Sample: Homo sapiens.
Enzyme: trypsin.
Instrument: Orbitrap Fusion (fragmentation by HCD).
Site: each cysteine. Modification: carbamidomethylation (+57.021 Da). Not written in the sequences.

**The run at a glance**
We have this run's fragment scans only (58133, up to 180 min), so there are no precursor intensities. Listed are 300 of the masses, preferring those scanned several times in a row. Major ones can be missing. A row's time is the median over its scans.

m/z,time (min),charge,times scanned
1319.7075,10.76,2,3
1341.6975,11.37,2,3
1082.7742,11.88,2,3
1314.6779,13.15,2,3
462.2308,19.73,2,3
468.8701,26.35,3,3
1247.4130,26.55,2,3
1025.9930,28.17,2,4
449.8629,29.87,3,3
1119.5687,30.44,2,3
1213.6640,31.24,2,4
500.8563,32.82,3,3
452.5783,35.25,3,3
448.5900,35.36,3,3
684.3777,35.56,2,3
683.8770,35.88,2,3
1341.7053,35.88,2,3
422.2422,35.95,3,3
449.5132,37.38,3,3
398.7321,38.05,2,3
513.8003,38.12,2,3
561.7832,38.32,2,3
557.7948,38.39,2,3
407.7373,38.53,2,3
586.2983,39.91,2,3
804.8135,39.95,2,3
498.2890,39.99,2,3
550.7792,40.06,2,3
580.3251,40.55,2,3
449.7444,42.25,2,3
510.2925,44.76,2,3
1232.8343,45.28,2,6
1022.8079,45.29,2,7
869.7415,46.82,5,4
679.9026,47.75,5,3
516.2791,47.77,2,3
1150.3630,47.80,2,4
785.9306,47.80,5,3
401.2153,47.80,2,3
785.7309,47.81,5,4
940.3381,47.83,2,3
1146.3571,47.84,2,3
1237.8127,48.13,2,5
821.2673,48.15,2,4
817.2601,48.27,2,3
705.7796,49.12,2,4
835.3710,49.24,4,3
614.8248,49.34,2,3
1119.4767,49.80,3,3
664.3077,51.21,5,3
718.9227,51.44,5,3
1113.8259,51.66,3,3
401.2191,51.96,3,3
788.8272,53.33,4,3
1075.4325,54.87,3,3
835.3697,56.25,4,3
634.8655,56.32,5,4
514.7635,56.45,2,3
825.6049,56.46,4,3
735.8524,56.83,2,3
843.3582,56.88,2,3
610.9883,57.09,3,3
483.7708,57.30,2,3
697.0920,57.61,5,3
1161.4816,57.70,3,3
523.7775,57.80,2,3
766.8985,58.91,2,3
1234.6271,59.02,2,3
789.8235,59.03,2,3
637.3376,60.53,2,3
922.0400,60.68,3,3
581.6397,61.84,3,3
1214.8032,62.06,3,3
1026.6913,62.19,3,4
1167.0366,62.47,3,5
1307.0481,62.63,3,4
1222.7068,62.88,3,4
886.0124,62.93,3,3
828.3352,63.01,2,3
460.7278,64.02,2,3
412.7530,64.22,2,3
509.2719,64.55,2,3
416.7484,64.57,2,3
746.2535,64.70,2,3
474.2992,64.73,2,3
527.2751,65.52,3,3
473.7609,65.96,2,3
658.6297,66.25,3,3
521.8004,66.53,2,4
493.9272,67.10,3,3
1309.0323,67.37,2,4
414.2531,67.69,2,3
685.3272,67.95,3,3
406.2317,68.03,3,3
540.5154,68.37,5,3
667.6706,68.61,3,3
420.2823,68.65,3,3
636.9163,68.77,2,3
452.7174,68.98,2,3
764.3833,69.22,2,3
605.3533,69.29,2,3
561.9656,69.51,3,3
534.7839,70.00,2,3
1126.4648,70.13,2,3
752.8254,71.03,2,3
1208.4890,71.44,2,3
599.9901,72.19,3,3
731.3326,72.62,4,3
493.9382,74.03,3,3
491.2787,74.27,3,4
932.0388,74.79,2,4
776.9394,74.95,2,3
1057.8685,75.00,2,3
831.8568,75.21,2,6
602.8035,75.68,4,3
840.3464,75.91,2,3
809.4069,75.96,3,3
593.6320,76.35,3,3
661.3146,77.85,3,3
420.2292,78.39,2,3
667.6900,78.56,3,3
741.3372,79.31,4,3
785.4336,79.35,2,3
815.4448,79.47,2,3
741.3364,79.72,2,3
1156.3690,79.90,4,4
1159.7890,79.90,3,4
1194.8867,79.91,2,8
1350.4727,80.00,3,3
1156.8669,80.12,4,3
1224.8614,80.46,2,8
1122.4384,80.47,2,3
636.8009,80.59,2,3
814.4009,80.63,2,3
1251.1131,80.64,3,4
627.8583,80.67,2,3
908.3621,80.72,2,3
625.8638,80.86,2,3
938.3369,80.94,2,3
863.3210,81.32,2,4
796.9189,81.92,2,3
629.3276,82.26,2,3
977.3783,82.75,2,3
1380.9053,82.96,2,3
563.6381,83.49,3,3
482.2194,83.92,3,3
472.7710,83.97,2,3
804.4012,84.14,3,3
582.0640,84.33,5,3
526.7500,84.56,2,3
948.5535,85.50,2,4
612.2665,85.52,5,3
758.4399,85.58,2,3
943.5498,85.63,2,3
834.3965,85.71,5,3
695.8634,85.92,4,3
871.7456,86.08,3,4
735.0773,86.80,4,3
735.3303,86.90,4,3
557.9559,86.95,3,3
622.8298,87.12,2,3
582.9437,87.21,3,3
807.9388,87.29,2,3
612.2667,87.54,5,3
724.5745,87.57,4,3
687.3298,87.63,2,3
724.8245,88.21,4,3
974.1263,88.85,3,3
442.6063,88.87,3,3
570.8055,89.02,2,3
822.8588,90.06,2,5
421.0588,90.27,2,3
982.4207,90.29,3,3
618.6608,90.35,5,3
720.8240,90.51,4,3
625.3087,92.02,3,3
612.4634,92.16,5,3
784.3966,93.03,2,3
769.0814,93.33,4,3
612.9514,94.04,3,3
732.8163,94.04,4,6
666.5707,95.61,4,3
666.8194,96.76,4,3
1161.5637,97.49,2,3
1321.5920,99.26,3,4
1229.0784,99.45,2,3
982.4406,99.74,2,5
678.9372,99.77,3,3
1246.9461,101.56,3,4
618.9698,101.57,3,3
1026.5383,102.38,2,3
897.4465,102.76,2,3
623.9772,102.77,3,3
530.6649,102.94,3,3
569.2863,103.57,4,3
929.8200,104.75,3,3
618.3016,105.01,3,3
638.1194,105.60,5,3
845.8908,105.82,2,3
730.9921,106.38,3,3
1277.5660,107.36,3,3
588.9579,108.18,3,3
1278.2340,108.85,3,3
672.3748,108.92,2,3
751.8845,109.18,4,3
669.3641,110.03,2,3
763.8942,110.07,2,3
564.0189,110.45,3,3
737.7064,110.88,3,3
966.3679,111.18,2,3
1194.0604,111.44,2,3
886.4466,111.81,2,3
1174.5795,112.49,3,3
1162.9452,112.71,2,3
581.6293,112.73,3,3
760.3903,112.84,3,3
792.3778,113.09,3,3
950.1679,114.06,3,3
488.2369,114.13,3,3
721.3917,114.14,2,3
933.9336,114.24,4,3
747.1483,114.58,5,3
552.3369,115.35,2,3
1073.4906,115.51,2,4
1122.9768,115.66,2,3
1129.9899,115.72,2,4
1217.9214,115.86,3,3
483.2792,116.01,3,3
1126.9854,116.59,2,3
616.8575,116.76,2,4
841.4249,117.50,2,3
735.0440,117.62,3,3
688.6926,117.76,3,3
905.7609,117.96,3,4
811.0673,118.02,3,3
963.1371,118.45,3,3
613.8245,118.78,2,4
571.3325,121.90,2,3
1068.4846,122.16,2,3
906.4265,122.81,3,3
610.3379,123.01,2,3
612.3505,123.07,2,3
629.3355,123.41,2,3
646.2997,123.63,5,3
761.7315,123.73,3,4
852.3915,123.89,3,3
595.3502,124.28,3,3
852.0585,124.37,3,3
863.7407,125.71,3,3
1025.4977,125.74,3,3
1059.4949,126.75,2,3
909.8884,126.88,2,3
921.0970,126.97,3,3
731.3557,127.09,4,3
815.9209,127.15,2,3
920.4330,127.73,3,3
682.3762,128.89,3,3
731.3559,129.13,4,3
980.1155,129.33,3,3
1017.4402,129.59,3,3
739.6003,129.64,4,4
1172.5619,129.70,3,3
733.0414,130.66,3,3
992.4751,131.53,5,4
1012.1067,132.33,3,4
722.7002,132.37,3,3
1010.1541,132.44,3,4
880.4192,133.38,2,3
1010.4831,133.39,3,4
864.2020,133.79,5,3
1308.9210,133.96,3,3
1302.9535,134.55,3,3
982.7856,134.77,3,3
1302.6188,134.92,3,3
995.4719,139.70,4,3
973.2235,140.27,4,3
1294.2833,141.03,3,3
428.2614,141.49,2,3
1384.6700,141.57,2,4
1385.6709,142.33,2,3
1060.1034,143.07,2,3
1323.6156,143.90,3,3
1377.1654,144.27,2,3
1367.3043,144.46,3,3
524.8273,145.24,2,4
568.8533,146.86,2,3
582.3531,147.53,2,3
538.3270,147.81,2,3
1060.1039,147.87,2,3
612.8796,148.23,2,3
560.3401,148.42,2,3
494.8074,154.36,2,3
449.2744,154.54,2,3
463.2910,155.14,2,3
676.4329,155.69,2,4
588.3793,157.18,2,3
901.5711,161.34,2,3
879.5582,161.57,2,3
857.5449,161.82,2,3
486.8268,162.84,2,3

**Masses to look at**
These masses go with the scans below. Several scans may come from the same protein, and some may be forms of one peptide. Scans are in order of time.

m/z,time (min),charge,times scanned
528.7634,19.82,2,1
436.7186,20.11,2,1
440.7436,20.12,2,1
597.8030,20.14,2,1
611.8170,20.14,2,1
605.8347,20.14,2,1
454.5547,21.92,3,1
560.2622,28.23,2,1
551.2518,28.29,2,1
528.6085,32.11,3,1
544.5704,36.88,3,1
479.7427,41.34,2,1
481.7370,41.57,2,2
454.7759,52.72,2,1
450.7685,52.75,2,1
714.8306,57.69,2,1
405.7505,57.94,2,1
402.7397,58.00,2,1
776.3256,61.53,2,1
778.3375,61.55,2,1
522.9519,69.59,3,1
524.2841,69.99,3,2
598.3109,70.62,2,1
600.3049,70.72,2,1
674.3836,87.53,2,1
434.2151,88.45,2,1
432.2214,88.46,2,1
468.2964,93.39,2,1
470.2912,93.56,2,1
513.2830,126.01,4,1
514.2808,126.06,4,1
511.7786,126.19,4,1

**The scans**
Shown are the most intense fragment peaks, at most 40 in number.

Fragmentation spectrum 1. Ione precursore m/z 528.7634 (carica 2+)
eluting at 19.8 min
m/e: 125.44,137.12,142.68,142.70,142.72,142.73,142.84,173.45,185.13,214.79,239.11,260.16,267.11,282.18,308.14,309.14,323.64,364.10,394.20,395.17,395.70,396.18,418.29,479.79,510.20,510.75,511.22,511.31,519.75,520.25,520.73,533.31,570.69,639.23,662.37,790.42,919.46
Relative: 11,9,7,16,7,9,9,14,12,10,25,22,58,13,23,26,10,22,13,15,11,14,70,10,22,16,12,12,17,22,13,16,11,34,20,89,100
Fragment assignments: 185.13 y1, 239.11 a2, 267.11 b2, 282.18 y2, 395.17 b3, 418.29 y3, 519.75 parent-H2O(2+), 520.25 parent-NH3(2+), 533.31 y4, 639.23 b5, 790.42 y6, 919.46 y7
Putative peptide: HEQEDK[Label:13C(6)15N(2)]PR[Label:13C(6)15N(4)]
Assignment confidence: confident, 99%
Source protein: Nuclear speckle splicing regulatory protein 1 (NSRP1, Q9H0G5)

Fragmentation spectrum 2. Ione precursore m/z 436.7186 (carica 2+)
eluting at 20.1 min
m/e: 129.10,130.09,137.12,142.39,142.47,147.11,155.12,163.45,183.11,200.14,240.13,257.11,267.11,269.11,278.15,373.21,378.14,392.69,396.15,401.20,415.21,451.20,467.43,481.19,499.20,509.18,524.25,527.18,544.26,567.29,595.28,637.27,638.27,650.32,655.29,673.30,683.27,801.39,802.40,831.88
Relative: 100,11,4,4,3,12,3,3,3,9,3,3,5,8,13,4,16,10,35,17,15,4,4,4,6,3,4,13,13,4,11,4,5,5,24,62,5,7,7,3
Fragment assignments: 129.10 y1-H2O, 130.09 y1-NH3, 147.11 y1, 183.11 b2-NH3, 200.14 b2, 267.11 EH internal, 269.11 HM internal, 278.15 y2, 378.14 EEH-H2O internal, 392.69 y6-NH3(2+), 396.15 EEH internal, 401.20 y6(2+), 415.21 y3, 524.25 KEEH internal, 544.26 y4, 595.28 b5, 655.29 y5-H2O, 673.30 y5, 801.39 y6
Putative peptide: AKEEHMK
Assignment confidence: confident, 99%
Source protein: Nuclear speckle splicing regulatory protein 1 (NSRP1, Q9H0G5)

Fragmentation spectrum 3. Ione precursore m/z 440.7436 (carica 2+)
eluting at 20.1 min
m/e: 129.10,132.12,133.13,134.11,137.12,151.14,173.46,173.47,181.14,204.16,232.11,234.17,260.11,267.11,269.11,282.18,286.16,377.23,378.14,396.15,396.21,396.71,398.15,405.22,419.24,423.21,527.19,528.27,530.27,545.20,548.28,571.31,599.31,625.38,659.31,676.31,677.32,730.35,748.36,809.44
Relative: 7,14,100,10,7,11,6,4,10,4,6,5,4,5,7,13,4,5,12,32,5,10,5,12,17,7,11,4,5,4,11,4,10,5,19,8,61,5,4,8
Fragment assignments: 133.13 y1-H2O, 134.11 y1-NH3, 151.14 y1, 204.16 b2, 267.11 EH internal, 269.11 HM internal, 282.18 y2, 378.14 EEH-H2O internal, 396.15 EEH internal, 396.71 y6-NH3(2+), 398.15 EHM internal, 405.22 y6(2+), 419.24 y3, 527.19 EEHM internal, 528.27 K[Label:2H(4)]EEH internal, 530.27 y4-H2O, 548.28 y4, 571.31 a5, 599.31 b5, 659.31 y5-H2O, 677.32 y5, 730.35 b6, 809.44 y6
Putative peptide: AK[Label:2H(4)]EEHMK[Label:2H(4)]
Assignment confidence: confident, 99%
Source protein: Nuclear speckle splicing regulatory protein 1 (NSRP1, Q9H0G5)

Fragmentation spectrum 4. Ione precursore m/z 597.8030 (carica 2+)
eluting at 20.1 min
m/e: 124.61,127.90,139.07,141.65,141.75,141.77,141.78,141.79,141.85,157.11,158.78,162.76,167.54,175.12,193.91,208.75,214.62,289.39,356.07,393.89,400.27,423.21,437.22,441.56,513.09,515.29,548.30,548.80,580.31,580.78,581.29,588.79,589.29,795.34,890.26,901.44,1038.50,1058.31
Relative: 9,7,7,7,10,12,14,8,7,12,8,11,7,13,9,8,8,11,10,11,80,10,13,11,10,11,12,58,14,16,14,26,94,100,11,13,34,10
Fragment assignments: 157.11 y1-H2O, 175.12 y1, 400.27 y3, 423.21 b3, 515.29 y4, 588.79 parent-H2O(2+), 589.29 parent-NH3(2+), 795.34 b6, 901.44 y7, 1038.50 y8
Putative peptide: RHEQEDKPR
Assignment confidence: confident, 99%
Source protein: Nuclear speckle splicing regulatory protein 1 (NSRP1, Q9H0G5)

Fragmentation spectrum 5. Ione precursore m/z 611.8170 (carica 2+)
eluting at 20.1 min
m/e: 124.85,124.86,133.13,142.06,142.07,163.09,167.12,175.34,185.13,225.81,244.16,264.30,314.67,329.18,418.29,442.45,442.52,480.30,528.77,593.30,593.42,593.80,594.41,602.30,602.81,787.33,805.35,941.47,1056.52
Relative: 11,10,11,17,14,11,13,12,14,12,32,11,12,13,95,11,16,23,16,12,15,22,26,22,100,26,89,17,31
Against scan 1, this peptide measures about 166.11 Da heavier. Shared peaks include scan 1's y1 and y3. Moved by the same mass: that scan's b5 to 805.35 (b6 here).
Fragment assignments: 167.12 y1-H2O, 185.13 y1, 418.29 y3, 528.77 y8(2+), 602.81 parent-H2O(2+), 787.33 b6-H2O, 805.35 b6, 941.47 b7, 1056.52 y8
Putative peptide: R[Label:13C(6)15N(4)]HEQEDK[Label:13C(6)15N(2)]PR[Label:13C(6)15N(4)]
Assignment confidence: probable, 95%
Source protein: Nuclear speckle splicing regulatory protein 1 (NSRP1, Q9H0G5)

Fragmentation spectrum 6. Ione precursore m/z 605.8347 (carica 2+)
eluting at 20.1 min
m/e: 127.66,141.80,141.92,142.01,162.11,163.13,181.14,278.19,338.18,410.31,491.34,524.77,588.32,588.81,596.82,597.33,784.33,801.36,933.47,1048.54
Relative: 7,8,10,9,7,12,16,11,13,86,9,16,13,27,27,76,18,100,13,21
Fragment assignments: 163.13 y1-H2O, 181.14 y1, 278.19 y2, 410.31 y3, 524.77 y8(2+), 597.33 parent-NH3(2+), 784.33 b6-NH3, 801.36 b6, 933.47 b7, 1048.54 y8
Putative peptide: R[Label:13C(6)]HEQEDK[Label:2H(4)]PR[Label:13C(6)]
Assignment confidence: confident, 99%
Source protein: Nuclear speckle splicing regulatory protein 1 (NSRP1, Q9H0G5)

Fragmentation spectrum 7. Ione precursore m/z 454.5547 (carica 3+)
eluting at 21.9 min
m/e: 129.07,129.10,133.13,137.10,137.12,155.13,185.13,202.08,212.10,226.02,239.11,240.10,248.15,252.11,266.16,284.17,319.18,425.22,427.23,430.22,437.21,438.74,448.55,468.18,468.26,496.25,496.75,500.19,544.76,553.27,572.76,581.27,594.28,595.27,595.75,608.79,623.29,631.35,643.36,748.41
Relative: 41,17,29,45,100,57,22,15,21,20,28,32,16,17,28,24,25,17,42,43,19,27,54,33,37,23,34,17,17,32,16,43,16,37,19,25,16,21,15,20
Fragment assignments: 137.12 y1-H2O, 155.13 y1, 239.11 b2-H2O, 240.10 b2-NH3, 266.16 y2-H2O, 284.17 y2, 430.22 y7-NH3(2+), 438.74 y7(2+), 448.55 parent-H2O(3+), 468.18 b4-H2O, 468.26 y4, 496.25 y8(2+), 544.76 y9-NH3(2+), 553.27 y9(2+), 595.27 b10-H2O(2+), 595.75 b10-NH3(2+), 608.79 y10-NH3(2+), 748.41 y6
Putative peptide: QQNDQNR[Label:13C(6)15N(4)]PSEK[Label:13C(6)15N(2)]
Assignment confidence: confident, 99%
Source protein: Nuclear speckle splicing regulatory protein 1 (NSRP1, Q9H0G5)

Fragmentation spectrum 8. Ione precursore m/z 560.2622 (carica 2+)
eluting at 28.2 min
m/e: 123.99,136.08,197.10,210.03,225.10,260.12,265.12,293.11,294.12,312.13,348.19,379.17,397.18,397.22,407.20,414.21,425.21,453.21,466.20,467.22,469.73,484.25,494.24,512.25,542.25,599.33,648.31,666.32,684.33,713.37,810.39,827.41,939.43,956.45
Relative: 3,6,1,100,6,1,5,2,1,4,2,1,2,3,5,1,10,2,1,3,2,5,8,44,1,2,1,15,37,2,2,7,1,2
Fragment assignments: 136.08 immonium Y, 265.12 a2, 293.11 b2, 348.19 y2, 414.21 y6(2+), 469.73 y7-H2O(2+), 599.33 y4, 713.37 y5, 810.39 y6-NH3, 827.41 y6, 939.43 y7-NH3, 956.45 y7
Putative peptide: YENNDK[Label:13C(6)15N(2)]YR[Label:13C(6)15N(4)]
Assignment confidence: probable, 90%
Source protein: Nuclear speckle splicing regulatory protein 1 (NSRP1, Q9H0G5)

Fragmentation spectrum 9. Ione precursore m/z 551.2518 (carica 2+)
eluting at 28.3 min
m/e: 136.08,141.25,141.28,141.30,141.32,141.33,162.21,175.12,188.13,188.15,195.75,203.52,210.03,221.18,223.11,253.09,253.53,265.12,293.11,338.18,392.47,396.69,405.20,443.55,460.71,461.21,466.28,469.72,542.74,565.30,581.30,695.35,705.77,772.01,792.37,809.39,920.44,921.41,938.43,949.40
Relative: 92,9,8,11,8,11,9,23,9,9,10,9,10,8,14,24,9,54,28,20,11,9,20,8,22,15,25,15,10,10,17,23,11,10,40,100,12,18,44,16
Against scan 8, this peptide measures about 18.02 Da lighter. The peaks in common include that scan's b2. Shifted by that mass, divided by the ion's charge: that scan's y4 to 581.30, y5 to 695.35, y6 to 809.39, y6(2+) to 405.20, y7 to 938.43.
Fragment assignments: 136.08 immonium Y, 175.12 y1, 265.12 a2, 293.11 b2, 338.18 y2, 396.69 y6-NH3(2+), 405.20 y6(2+), 460.71 y7-H2O(2+), 461.21 y7-NH3(2+), 466.28 y3, 469.72 y7(2+), 542.74 parent-NH3(2+), 581.30 y4, 695.35 y5, 792.37 y6-NH3, 809.39 y6, 921.41 y7-NH3, 938.43 y7
Putative peptide: YENNDKYR
Assignment confidence: confident, 99%
Source protein: Nuclear speckle splicing regulatory protein 1 (NSRP1, Q9H0G5)

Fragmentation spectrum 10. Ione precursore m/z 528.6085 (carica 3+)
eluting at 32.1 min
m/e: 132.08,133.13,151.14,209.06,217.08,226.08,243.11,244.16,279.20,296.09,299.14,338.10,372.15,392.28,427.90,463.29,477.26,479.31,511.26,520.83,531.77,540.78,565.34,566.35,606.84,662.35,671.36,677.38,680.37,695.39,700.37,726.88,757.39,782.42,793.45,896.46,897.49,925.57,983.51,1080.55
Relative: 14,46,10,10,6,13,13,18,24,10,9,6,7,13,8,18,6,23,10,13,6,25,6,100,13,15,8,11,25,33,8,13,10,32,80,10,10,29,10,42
Fragment assignments: 133.13 y1-H2O, 151.14 y1, 217.08 SE internal, 226.08 b2-NH3, 243.11 b2, 279.20 y3, 372.15 b3, 392.28 y4, 479.31 y5, 531.77 y11-H2O(2+), 540.78 y11(2+), 566.35 y6, 606.84 y12(2+), 662.35 y13-H2O(2+), 671.36 y13(2+), 677.38 y7-H2O, 695.39 y7, 726.88 y14-NH3(2+), 782.42 y8, 896.46 y9, 1080.55 y11
Putative peptide: NQEK[Label:2H(4)]PSNSESSLGAK[Label:2H(4)]
Assignment confidence: confident, 99%
Source protein: Nuclear speckle splicing regulatory protein 1 (NSRP1, Q9H0G5)

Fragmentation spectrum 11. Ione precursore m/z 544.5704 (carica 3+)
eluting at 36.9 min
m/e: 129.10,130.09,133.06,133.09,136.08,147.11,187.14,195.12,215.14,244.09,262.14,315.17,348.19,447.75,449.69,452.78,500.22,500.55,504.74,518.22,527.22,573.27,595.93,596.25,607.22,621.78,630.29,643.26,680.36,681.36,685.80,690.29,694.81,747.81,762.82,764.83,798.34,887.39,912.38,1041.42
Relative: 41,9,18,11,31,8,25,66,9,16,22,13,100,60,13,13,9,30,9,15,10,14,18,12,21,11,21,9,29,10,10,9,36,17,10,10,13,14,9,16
Fragment assignments: 136.08 immonium Y, 244.09 b2, 315.17 y4(2+), 348.19 y2, 504.74 y7(2+), 573.27 y8(2+), 621.78 y9-NH3(2+), 630.29 y9(2+), 685.80 y10-H2O(2+), 694.81 y10(2+)
Putative peptide: DQENHYTDR[Label:13C(6)15N(4)]DYR[Label:13C(6)15N(4)]
Assignment confidence: confident, 99%
Source protein: Nuclear speckle splicing regulatory protein 1 (NSRP1, Q9H0G5)

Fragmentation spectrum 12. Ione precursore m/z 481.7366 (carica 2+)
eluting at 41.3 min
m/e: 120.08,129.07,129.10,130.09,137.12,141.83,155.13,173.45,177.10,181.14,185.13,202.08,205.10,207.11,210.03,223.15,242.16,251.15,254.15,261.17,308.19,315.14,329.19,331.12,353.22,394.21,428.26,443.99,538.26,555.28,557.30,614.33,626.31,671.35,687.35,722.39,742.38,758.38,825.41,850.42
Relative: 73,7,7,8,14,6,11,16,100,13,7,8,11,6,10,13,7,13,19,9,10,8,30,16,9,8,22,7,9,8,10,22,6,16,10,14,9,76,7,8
Fragment assignments: 120.08 immonium F, 137.12 y1-H2O, 155.13 y1, 177.10 a2, 202.08 SN internal, 205.10 b2, 242.16 y2, 329.19 y3, 331.12 SNE internal, 428.26 y4, 557.30 y5, 671.35 y6, 758.38 y7
Putative peptide: GFSNEVSSK[Label:13C(6)15N(2)]
Assignment confidence: confident, 99%
Source protein: Nuclear speckle splicing regulatory protein 1 (NSRP1, Q9H0G5)

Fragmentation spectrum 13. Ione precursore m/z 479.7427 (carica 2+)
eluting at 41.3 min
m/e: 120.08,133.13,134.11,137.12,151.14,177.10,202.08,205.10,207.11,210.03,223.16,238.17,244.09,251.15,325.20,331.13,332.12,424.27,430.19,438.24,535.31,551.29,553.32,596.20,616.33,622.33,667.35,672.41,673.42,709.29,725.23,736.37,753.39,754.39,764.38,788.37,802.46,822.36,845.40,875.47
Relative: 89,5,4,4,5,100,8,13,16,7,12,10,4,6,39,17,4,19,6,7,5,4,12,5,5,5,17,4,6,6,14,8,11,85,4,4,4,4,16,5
Relative to scan 12, the neutral mass is about 3.99 Da lighter. The peaks in common include scan 12's b2. Shifted by that mass: scan 12's y1 to 151.14, y2 to 238.17, y3 to 325.20, y4 to 424.27, y5 to 553.32.
Fragment assignments: 120.08 immonium F, 133.13 y1-H2O, 134.11 y1-NH3, 151.14 y1, 177.10 a2, 202.08 SN internal, 205.10 b2, 238.17 y2, 244.09 NE internal, 325.20 y3, 331.13 SNE internal, 424.27 y4, 430.19 SNEV internal, 535.31 y5-H2O, 553.32 y5, 667.35 y6, 736.37 y7-H2O, 754.39 y7
Putative peptide: GFSNEVSSK[Label:2H(4)]
Assignment confidence: confident, 99%
Source protein: Nuclear speckle splicing regulatory protein 1 (NSRP1, Q9H0G5)

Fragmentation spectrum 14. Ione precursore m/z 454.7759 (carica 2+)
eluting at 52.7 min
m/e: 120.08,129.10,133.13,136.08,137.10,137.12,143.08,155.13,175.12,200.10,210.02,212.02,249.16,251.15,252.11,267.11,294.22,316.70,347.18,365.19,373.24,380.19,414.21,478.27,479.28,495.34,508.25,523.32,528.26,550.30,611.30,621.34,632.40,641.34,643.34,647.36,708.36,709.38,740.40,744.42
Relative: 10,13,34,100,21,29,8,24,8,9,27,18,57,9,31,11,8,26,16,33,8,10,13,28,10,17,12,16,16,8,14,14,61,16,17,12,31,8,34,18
Fragment assignments: 136.08 immonium Y, 137.12 y1-H2O, 155.13 y1, 249.16 a2, 316.70 y5(2+), 365.19 IHN internal, 373.24 y6(2+), 414.21 b3, 495.34 y4, 528.26 b4, 632.40 y5, 641.34 b5
Putative peptide: YIHNLLK[Label:13C(6)15N(2)]
Assignment confidence: confident, 99%
Source protein: Nuclear speckle splicing regulatory protein 1 (NSRP1, Q9H0G5)

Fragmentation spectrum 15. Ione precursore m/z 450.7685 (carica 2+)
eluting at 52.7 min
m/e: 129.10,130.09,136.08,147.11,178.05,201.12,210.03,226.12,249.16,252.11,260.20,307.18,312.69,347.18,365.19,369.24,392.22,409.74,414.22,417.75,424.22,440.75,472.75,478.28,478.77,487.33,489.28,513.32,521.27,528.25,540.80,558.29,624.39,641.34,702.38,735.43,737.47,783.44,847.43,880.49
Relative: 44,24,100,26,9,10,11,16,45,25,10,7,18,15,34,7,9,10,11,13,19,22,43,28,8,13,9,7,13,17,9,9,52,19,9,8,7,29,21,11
Compared with scan 14, this peptide measures about 8.01 Da lighter. The peaks in common include that scan's b3, b4 and b5. Shifted by that mass, divided by the ion's charge: that scan's y1 to 147.11, y4 to 487.33, y5 to 624.39, y5(2+) to 312.69, y6(2+) to 369.24.
Fragment assignments: 129.10 y1-H2O, 130.09 y1-NH3, 136.08 immonium Y, 147.11 y1, 249.16 a2, 252.11 HN internal, 260.20 y2, 312.69 y5(2+), 365.19 IHN internal, 369.24 y6(2+), 414.22 b3, 487.33 y4, 528.25 b4, 624.39 y5, 641.34 b5, 737.47 y6
Putative peptide: YIHNLLK
Assignment confidence: confident, 99%
Source protein: Nuclear speckle splicing regulatory protein 1 (NSRP1, Q9H0G5)

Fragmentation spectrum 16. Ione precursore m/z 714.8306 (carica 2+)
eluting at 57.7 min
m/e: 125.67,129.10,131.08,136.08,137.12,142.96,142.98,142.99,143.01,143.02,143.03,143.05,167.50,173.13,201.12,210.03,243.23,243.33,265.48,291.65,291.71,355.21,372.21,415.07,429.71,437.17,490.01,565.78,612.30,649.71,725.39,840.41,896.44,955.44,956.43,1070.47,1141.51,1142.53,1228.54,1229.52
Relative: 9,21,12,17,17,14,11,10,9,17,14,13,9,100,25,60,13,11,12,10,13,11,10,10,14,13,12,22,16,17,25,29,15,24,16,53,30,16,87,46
Fragment assignments: 173.13 a2, 201.12 b2, 355.21 y3, 612.30 y5, 725.39 y6, 840.41 y7, 955.44 y8, 1070.47 y9, 1141.51 y10, 1228.54 y11
Putative peptide: SISADDDLQESSR[Label:13C(6)]
Assignment confidence: confident, 99%
Source protein: Negative elongation factor E (NELFE, P18615)

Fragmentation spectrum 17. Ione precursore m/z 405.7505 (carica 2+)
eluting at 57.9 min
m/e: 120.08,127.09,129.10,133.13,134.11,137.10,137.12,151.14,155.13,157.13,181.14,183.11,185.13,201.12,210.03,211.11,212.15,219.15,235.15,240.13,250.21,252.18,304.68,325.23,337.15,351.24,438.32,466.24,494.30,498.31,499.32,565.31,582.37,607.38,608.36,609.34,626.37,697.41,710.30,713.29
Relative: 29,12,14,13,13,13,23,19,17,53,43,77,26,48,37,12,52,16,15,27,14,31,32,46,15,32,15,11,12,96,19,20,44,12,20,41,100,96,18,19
Fragment assignments: 120.08 immonium F, 157.13 a2, 181.14 y1, 185.13 b2, 235.15 y2-NH3, 252.18 y2, 351.24 y3, 498.31 y4, 609.34 y5-NH3, 626.37 y5, 697.41 y6
Putative peptide: LAQFVAR[Label:13C(6)]
Assignment confidence: confident, 99%
Source protein: Calcium homeostasis endoplasmic reticulum protein (CHERP, Q8IWX8)

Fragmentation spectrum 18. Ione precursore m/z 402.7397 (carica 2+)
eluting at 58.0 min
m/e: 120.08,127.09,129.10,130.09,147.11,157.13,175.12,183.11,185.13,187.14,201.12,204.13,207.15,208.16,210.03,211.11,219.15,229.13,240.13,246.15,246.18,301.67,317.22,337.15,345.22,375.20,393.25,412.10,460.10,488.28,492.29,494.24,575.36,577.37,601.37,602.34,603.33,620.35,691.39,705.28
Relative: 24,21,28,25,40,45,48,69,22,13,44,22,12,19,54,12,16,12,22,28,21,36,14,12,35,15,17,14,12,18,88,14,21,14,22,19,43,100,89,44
Relative to scan 17, this peptide measures about 6.02 Da lighter. Shared peaks include scan 17's b2. Moved by the same mass: scan 17's y1 to 175.12, y2 to 246.15, y3 to 345.22, y4 to 492.29, y5 to 620.35.
Fragment assignments: 120.08 immonium F, 157.13 a2, 175.12 y1, 185.13 b2, 229.13 y2-NH3, 246.15 y2, 345.22 y3, 492.29 y4, 603.33 y5-NH3, 620.35 y5, 691.39 y6
Putative peptide: LAQFVAR
Assignment confidence: confident, 99%
Source protein: Calcium homeostasis endoplasmic reticulum protein (CHERP, Q8IWX8)

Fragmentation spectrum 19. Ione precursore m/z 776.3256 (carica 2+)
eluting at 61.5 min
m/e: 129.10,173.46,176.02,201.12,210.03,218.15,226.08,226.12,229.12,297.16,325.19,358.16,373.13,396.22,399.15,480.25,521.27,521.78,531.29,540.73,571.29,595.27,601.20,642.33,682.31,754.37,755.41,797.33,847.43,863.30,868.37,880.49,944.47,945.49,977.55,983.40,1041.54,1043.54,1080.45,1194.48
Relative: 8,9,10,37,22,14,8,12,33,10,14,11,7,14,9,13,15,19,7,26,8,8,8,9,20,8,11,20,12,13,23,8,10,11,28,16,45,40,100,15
Fragment assignments: 129.10 y1-H2O, 201.12 a2, 218.15 y2, 229.12 b2, 358.16 b3, 373.13 EEN internal, 480.25 y4, 540.73 y10(2+), 595.27 y5, 682.31 y6, 797.33 y7, 868.37 y8, 983.40 y9, 1080.45 y10, 1194.48 y11
Putative peptide: VEENPDADSDFDAK
Assignment confidence: confident, 99%
Source protein: Nuclear speckle splicing regulatory protein 1 (NSRP1, Q9H0G5)

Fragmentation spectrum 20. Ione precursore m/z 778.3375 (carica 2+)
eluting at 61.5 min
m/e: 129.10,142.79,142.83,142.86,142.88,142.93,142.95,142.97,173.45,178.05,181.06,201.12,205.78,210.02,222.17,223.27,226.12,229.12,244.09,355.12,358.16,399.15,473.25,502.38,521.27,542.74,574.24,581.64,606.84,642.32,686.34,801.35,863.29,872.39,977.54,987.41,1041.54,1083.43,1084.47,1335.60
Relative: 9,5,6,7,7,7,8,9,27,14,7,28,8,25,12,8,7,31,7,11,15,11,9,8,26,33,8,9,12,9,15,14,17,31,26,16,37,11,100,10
Compared with scan 19, this peptide measures about 4.02 Da heavier. Shared peaks include scan 19's b2 and b3. Moved by the same mass: scan 19's y2 to 222.17, y7 to 801.35, y8 to 872.39, y9 to 987.41, y10 to 1084.47.
Fragment assignments: 201.12 a2, 222.17 y2, 229.12 b2, 358.16 b3, 801.35 y7, 872.39 y8, 987.41 y9, 1084.47 y10
Putative peptide: VEENPDADSDFDAK[Label:2H(4)]
Assignment confidence: confident, 99%
Source protein: Nuclear speckle splicing regulatory protein 1 (NSRP1, Q9H0G5)

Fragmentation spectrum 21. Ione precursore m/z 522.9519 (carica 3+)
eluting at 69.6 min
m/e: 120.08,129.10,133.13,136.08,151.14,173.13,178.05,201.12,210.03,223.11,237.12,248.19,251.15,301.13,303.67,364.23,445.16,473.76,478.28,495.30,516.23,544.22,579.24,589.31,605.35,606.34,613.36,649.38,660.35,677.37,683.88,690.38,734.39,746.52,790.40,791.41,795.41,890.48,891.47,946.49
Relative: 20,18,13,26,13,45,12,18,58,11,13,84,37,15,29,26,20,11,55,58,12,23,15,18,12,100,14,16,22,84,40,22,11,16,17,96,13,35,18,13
Fragment assignments: 133.13 y1-H2O, 151.14 y1, 248.19 y2, 251.15 b2, 303.67 b5(2+), 364.23 b3, 445.16 GEEE internal, 478.28 b4, 589.31 b5-NH3, 605.35 y5, 606.34 b5, 649.38 a6, 660.35 b6-NH3, 677.37 b6, 734.39 y6, 791.41 y7, 890.48 y8
Putative peptide: HLLNQAVGEEEVPK[Label:2H(4)]
Assignment confidence: confident, 99%
Source protein: Nuclear speckle splicing regulatory protein 1 (NSRP1, Q9H0G5)

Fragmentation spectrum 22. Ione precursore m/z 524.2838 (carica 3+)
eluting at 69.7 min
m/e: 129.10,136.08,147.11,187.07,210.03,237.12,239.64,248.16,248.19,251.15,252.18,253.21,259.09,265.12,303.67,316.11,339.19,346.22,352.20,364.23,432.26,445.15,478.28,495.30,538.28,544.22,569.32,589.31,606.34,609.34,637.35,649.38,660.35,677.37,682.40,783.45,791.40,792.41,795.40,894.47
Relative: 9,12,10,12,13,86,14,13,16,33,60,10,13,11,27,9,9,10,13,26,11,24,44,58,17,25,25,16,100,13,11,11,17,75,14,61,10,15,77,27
Against scan 21, this peptide measures about 4.00 Da heavier. Recurring here: that scan's b2, b3, b4, b5, b5(2+) and b6. Moved by the same mass: that scan's y2 to 252.18, y5 to 609.34, y7 to 795.40, y8 to 894.47.
Fragment assignments: 187.07 GE internal, 239.64 b4(2+), 251.15 b2, 252.18 y2, 259.09 EE internal, 303.67 b5(2+), 316.11 GEE internal, 339.19 b6(2+), 346.22 b3-H2O, 364.23 b3, 445.15 GEEE internal, 478.28 b4, 538.28 y10-H2O(2+), 589.31 b5-NH3, 606.34 b5, 609.34 y5, 660.35 b6-NH3, 677.37 b6, 795.40 y7, 894.47 y8
Putative peptide: HLLNQAVGEEEVPK[Label:13C(6)15N(2)]
Assignment confidence: confident, 99%
Source protein: Nuclear speckle splicing regulatory protein 1 (NSRP1, Q9H0G5)

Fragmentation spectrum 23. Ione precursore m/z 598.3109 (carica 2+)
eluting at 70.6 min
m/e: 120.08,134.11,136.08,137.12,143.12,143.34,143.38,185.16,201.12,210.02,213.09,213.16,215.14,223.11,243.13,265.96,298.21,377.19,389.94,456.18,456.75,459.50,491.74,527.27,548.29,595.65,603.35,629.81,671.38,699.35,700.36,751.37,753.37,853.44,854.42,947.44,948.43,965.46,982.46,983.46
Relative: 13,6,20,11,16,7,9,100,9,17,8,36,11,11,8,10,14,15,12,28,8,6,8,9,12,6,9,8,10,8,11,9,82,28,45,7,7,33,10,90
Fragment assignments: 120.08 immonium F, 134.11 y1-NH3, 185.16 a2, 213.16 b2, 215.14 IE-CO internal, 243.13 IE internal, 298.21 y2, 377.19 y6(2+), 456.18 PEND internal, 753.37 y6, 854.42 y7, 965.46 y8-H2O, 983.46 y8
Putative peptide: VIETPENDFK[Label:2H(4)]
Assignment confidence: confident, 99%
Source protein: Nuclear speckle splicing regulatory protein 1 (NSRP1, Q9H0G5)

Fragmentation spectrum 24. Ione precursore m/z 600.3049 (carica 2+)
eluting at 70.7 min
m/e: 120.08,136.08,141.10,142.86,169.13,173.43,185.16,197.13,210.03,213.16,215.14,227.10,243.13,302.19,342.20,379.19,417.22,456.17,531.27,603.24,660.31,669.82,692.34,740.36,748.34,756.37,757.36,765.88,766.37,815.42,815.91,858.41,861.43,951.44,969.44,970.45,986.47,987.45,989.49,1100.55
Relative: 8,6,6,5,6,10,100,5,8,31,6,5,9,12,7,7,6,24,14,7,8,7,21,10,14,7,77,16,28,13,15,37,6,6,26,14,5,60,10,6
Against scan 23, the neutral mass is about 3.99 Da heavier. The peaks in common include that scan's b2. Moved by the same mass, divided by the ion's charge: scan 23's y2 to 302.19, y6 to 757.36, y6(2+) to 379.19, y7 to 858.41, y8 to 987.45.
Fragment assignments: 120.08 immonium F, 185.16 a2, 213.16 b2, 215.14 IE-CO internal, 227.10 PE internal, 243.13 IE internal, 302.19 y2, 342.20 b3, 379.19 y6(2+), 417.22 y3, 456.17 PEND internal, 531.27 y4, 603.24 PENDF internal, 660.31 y5, 757.36 y6, 766.37 b7-NH3, 858.41 y7, 969.44 y8-H2O, 987.45 y8, 1100.55 y9
Putative peptide: VIETPENDFK[Label:13C(6)15N(2)]
Assignment confidence: confident, 99%
Source protein: Nuclear speckle splicing regulatory protein 1 (NSRP1, Q9H0G5)

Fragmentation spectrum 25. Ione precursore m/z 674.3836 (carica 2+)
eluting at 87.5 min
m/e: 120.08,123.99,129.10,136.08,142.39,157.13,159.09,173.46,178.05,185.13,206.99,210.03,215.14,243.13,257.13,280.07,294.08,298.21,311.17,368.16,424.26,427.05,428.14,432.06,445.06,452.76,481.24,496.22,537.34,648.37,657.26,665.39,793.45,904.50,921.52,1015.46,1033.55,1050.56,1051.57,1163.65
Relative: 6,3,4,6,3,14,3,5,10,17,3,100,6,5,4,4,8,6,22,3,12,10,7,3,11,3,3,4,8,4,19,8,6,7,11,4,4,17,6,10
Fragment assignments: 157.13 a2, 185.13 b2, 298.21 b3, 311.17 y2, 424.26 y3, 537.34 y4, 648.37 y5-NH3, 665.39 y5, 793.45 y6, 904.50 y7-NH3, 921.52 y7, 1033.55 y8-NH3, 1050.56 y8, 1163.65 y9
Putative peptide: LALEQQQLICK[Label:2H(4)]
Assignment confidence: confident, 99%
Source protein: Calcium homeostasis endoplasmic reticulum protein (CHERP, Q8IWX8)

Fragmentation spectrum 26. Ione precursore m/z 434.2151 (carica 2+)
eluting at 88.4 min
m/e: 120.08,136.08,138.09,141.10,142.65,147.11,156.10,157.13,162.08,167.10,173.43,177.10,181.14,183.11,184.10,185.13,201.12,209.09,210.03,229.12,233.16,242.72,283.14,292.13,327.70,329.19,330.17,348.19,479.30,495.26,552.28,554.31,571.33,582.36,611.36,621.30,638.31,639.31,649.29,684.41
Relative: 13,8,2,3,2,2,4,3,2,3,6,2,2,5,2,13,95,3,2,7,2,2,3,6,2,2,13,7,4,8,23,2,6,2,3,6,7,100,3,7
Fragment assignments: 120.08 immonium F, 136.08 immonium Y, 185.13 y1, 201.12 a2, 229.12 b2, 292.13 SGF internal, 348.19 y2, 495.26 y3, 552.28 y4, 621.30 y5-H2O, 639.31 y5
Putative peptide: DLSGFYR[Label:13C(6)15N(4)]
Assignment confidence: confident, 99%
Source protein: Nuclear speckle splicing regulatory protein 1 (NSRP1, Q9H0G5)

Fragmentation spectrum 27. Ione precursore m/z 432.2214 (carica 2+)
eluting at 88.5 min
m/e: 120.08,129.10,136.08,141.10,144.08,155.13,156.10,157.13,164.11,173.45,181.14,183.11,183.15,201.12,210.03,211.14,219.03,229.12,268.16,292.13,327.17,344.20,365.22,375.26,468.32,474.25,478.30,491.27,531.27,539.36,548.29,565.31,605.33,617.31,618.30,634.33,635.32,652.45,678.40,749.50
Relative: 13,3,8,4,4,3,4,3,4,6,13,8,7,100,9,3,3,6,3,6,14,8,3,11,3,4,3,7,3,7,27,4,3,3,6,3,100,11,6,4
Relative to scan 26, this peptide measures about 3.99 Da lighter. Recurring here: that scan's b2. Shifted by that mass: scan 26's y1 to 181.14, y2 to 344.20, y3 to 491.27, y4 to 548.29, y5 to 635.32.
Fragment assignments: 120.08 immonium F, 136.08 immonium Y, 164.11 y1-NH3, 181.14 y1, 201.12 a2, 229.12 b2, 292.13 SGF internal, 327.17 y2-NH3, 344.20 y2, 474.25 y3-NH3, 491.27 y3, 531.27 y4-NH3, 548.29 y4, 617.31 y5-H2O, 618.30 y5-NH3, 635.32 y5
Putative peptide: DLSGFYR[Label:13C(6)]
Assignment confidence: confident, 99%
Source protein: Nuclear speckle splicing regulatory protein 1 (NSRP1, Q9H0G5)

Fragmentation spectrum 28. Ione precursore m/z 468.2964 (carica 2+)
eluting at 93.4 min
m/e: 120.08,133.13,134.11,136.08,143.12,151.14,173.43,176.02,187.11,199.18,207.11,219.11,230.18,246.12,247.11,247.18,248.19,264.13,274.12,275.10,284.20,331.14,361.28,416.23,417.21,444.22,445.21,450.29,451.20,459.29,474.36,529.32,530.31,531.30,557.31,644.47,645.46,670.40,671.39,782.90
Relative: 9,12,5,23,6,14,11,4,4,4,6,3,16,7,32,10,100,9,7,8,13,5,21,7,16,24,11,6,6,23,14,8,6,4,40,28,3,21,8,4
Fragment assignments: 133.13 y1-H2O, 134.11 y1-NH3, 136.08 immonium Y, 151.14 y1, 230.18 y2-H2O, 248.19 y2, 264.13 a2, 274.12 b2-H2O, 275.10 b2-NH3, 284.20 GLI internal, 331.14 b3-H2O, 361.28 y3, 444.22 b4-H2O, 459.29 parent-H2O(2+), 474.36 y4, 557.31 b5-H2O, 644.47 y6, 670.40 b6-H2O
Putative peptide: QYGLILPK[Label:2H(4)]
Assignment confidence: confident, 99%
Source protein: Nuclear speckle splicing regulatory protein 1 (NSRP1, Q9H0G5)

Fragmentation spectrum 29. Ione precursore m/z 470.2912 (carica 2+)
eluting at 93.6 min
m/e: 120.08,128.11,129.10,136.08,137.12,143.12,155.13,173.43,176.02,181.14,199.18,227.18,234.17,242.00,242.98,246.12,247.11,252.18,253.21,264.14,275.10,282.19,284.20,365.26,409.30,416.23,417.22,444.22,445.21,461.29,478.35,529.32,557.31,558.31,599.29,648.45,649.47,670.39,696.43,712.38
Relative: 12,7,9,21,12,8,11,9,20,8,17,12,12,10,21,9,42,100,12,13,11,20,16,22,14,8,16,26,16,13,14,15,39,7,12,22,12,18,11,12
Compared with scan 28, this peptide measures about 3.99 Da heavier. Moved by the same mass: that scan's y1 to 155.13, y2 to 252.18, y3 to 365.26, y4 to 478.35, y6 to 648.45.
Fragment assignments: 136.08 immonium Y, 137.12 y1-H2O, 155.13 y1, 199.18 LI-CO internal, 227.18 LI internal, 234.17 y2-H2O, 252.18 y2, 264.14 a2, 275.10 b2-NH3, 284.20 GLI internal, 365.26 y3, 444.22 b4-H2O, 445.21 b4-NH3, 461.29 parent-H2O(2+), 478.35 y4, 557.31 b5-H2O, 648.45 y6, 670.39 b6-H2O
Putative peptide: QYGLILPK[Label:13C(6)15N(2)]
Assignment confidence: confident, 99%
Source protein: Nuclear speckle splicing regulatory protein 1 (NSRP1, Q9H0G5)

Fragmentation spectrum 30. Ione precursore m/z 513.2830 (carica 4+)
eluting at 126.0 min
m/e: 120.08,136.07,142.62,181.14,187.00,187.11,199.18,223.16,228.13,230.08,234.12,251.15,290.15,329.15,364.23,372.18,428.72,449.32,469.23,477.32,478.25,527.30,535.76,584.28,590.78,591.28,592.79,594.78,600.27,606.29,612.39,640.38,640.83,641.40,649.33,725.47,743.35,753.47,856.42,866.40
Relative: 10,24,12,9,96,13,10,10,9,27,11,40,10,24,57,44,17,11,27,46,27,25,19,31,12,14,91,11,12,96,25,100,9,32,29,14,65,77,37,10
Fragment assignments: 136.07 immonium Y, 181.14 y1, 223.16 a2, 228.13 IN internal, 230.08 ND internal, 251.15 b2, 329.15 NDV internal, 364.23 b3, 372.18 y5(2+), 428.72 y6(2+), 449.32 a4, 469.23 y3, 477.32 b4, 478.25 y7(2+), 527.30 HLIY internal, 535.76 y8(2+), 584.28 y9-NH3(2+), 592.79 y9(2+), 606.29 y4, 612.39 a5, 640.38 b5, 649.33 y10(2+), 725.47 a6, 743.35 y5, 753.47 b6, 856.42 y6
Putative peptide: LHLIYLINDVLHHCQR[Label:13C(6)]
Assignment confidence: confident, 99%
Source protein: Calcium homeostasis endoplasmic reticulum protein (CHERP, Q8IWX8)

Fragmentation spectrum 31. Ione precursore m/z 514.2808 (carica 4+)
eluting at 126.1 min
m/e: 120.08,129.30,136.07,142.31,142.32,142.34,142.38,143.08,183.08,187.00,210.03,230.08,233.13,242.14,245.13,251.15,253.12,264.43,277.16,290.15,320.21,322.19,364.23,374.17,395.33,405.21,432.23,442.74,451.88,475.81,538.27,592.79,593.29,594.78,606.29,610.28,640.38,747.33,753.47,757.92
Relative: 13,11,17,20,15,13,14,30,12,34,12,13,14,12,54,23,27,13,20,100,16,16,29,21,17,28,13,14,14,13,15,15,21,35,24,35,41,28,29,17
Against scan 30, the neutral mass is about 3.99 Da heavier. Recurring here: scan 30's b2, b3, b5 and b6. Moved by the same mass, divided by the ion's charge: scan 30's y4 to 610.28, y5 to 747.33, y5(2+) to 374.17, y9(2+) to 594.78.
Fragment assignments: 136.07 immonium Y, 251.15 b2, 364.23 b3, 374.17 y5(2+), 594.78 y9(2+), 610.28 y4, 640.38 b5, 747.33 y5, 753.47 b6
Putative peptide: LHLIYLINDVLHHCQR[Label:13C(6)15N(4)]
Assignment confidence: probable, 90%
Source protein: Calcium homeostasis endoplasmic reticulum protein (CHERP, Q8IWX8)

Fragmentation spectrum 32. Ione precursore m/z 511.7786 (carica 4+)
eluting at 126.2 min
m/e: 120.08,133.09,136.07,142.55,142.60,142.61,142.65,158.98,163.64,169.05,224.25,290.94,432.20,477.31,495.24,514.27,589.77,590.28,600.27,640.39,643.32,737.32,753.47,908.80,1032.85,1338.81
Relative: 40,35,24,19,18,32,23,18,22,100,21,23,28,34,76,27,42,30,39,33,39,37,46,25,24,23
Against scan 30, the neutral mass is about 6.02 Da lighter. The peaks in common include scan 30's b4, b5 and b6. Shifted by that mass, divided by the ion's charge: scan 30's y4 to 600.27, y5 to 737.32, y9(2+) to 589.77.
Fragment assignments: 136.07 immonium Y, 477.31 b4, 589.77 y9(2+), 600.27 y4, 640.39 b5, 737.32 y5, 753.47 b6
Putative peptide: LHLIYLINDVLHHCQR
Assignment confidence: probable, 90%
Source protein: Calcium homeostasis endoplasmic reticulum protein (CHERP, Q8IWX8)

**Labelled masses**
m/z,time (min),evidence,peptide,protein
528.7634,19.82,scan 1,HEQEDK[Label:13C(6)15N(2)]PR[Label:13C(6)15N(4)],NSRP1
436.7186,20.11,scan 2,AKEEHMK,NSRP1
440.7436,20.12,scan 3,AK[Label:2H(4)]EEHMK[Label:2H(4)],NSRP1
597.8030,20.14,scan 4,RHEQEDKPR,NSRP1
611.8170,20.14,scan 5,R[Label:13C(6)15N(4)]HEQEDK[Label:13C(6)15N(2)]PR[Label:13C(6)15N(4)],NSRP1
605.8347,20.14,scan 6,R[Label:13C(6)]HEQEDK[Label:2H(4)]PR[Label:13C(6)],NSRP1
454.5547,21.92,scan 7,QQNDQNR[Label:13C(6)15N(4)]PSEK[Label:13C(6)15N(2)],NSRP1
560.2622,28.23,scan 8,YENNDK[Label:13C(6)15N(2)]YR[Label:13C(6)15N(4)],NSRP1
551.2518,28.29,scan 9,YENNDKYR,NSRP1
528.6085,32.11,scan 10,NQEK[Label:2H(4)]PSNSESSLGAK[Label:2H(4)],NSRP1
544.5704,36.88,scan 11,DQENHYTDR[Label:13C(6)15N(4)]DYR[Label:13C(6)15N(4)],NSRP1
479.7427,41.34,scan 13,GFSNEVSSK[Label:2H(4)],NSRP1
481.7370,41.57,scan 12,GFSNEVSSK[Label:13C(6)15N(2)],NSRP1
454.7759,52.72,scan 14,YIHNLLK[Label:13C(6)15N(2)],NSRP1
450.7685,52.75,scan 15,YIHNLLK,NSRP1
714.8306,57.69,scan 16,SISADDDLQESSR[Label:13C(6)],NELFE
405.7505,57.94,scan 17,LAQFVAR[Label:13C(6)],CHERP
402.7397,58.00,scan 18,LAQFVAR,CHERP
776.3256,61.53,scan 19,VEENPDADSDFDAK,NSRP1
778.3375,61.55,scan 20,VEENPDADSDFDAK[Label:2H(4)],NSRP1
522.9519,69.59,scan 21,HLLNQAVGEEEVPK[Label:2H(4)],NSRP1
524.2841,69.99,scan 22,HLLNQAVGEEEVPK[Label:13C(6)15N(2)],NSRP1
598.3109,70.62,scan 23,VIETPENDFK[Label:2H(4)],NSRP1
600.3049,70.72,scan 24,VIETPENDFK[Label:13C(6)15N(2)],NSRP1
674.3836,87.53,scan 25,LALEQQQLICK[Label:2H(4)],CHERP
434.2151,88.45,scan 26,DLSGFYR[Label:13C(6)15N(4)],NSRP1
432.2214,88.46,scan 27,DLSGFYR[Label:13C(6)],NSRP1
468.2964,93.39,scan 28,QYGLILPK[Label:2H(4)],NSRP1
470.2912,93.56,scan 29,QYGLILPK[Label:13C(6)15N(2)],NSRP1
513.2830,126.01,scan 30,LHLIYLINDVLHHCQR[Label:13C(6)],CHERP
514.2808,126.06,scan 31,LHLIYLINDVLHHCQR[Label:13C(6)15N(4)],CHERP
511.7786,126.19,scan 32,LHLIYLINDVLHHCQR,CHERP

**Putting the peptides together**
- Scans 1, 2, 3, 4, 5, 6, 7, 8, 9, 10, 11, 12, 13, 14, 15, 19, 20, 21, 22, 23, 24, 26, 27, 28 and 29: 14 peptides of Nuclear speckle splicing regulatory protein 1 (NSRP1, Q9H0G5). These scans cover residues 7-14, 103-109, 179-199, 216-224, 240-253, 272-281, 327-338, 358-366, 397-407, 416-422, 428-435 and 485-499 of its 558 residues.
- Scans 17, 18, 25, 30, 31 and 32: 3 peptides of Calcium homeostasis endoplasmic reticulum protein (CHERP, Q8IWX8). These scans cover residues 19-25, 60-70 and 212-227 of its 916 residues.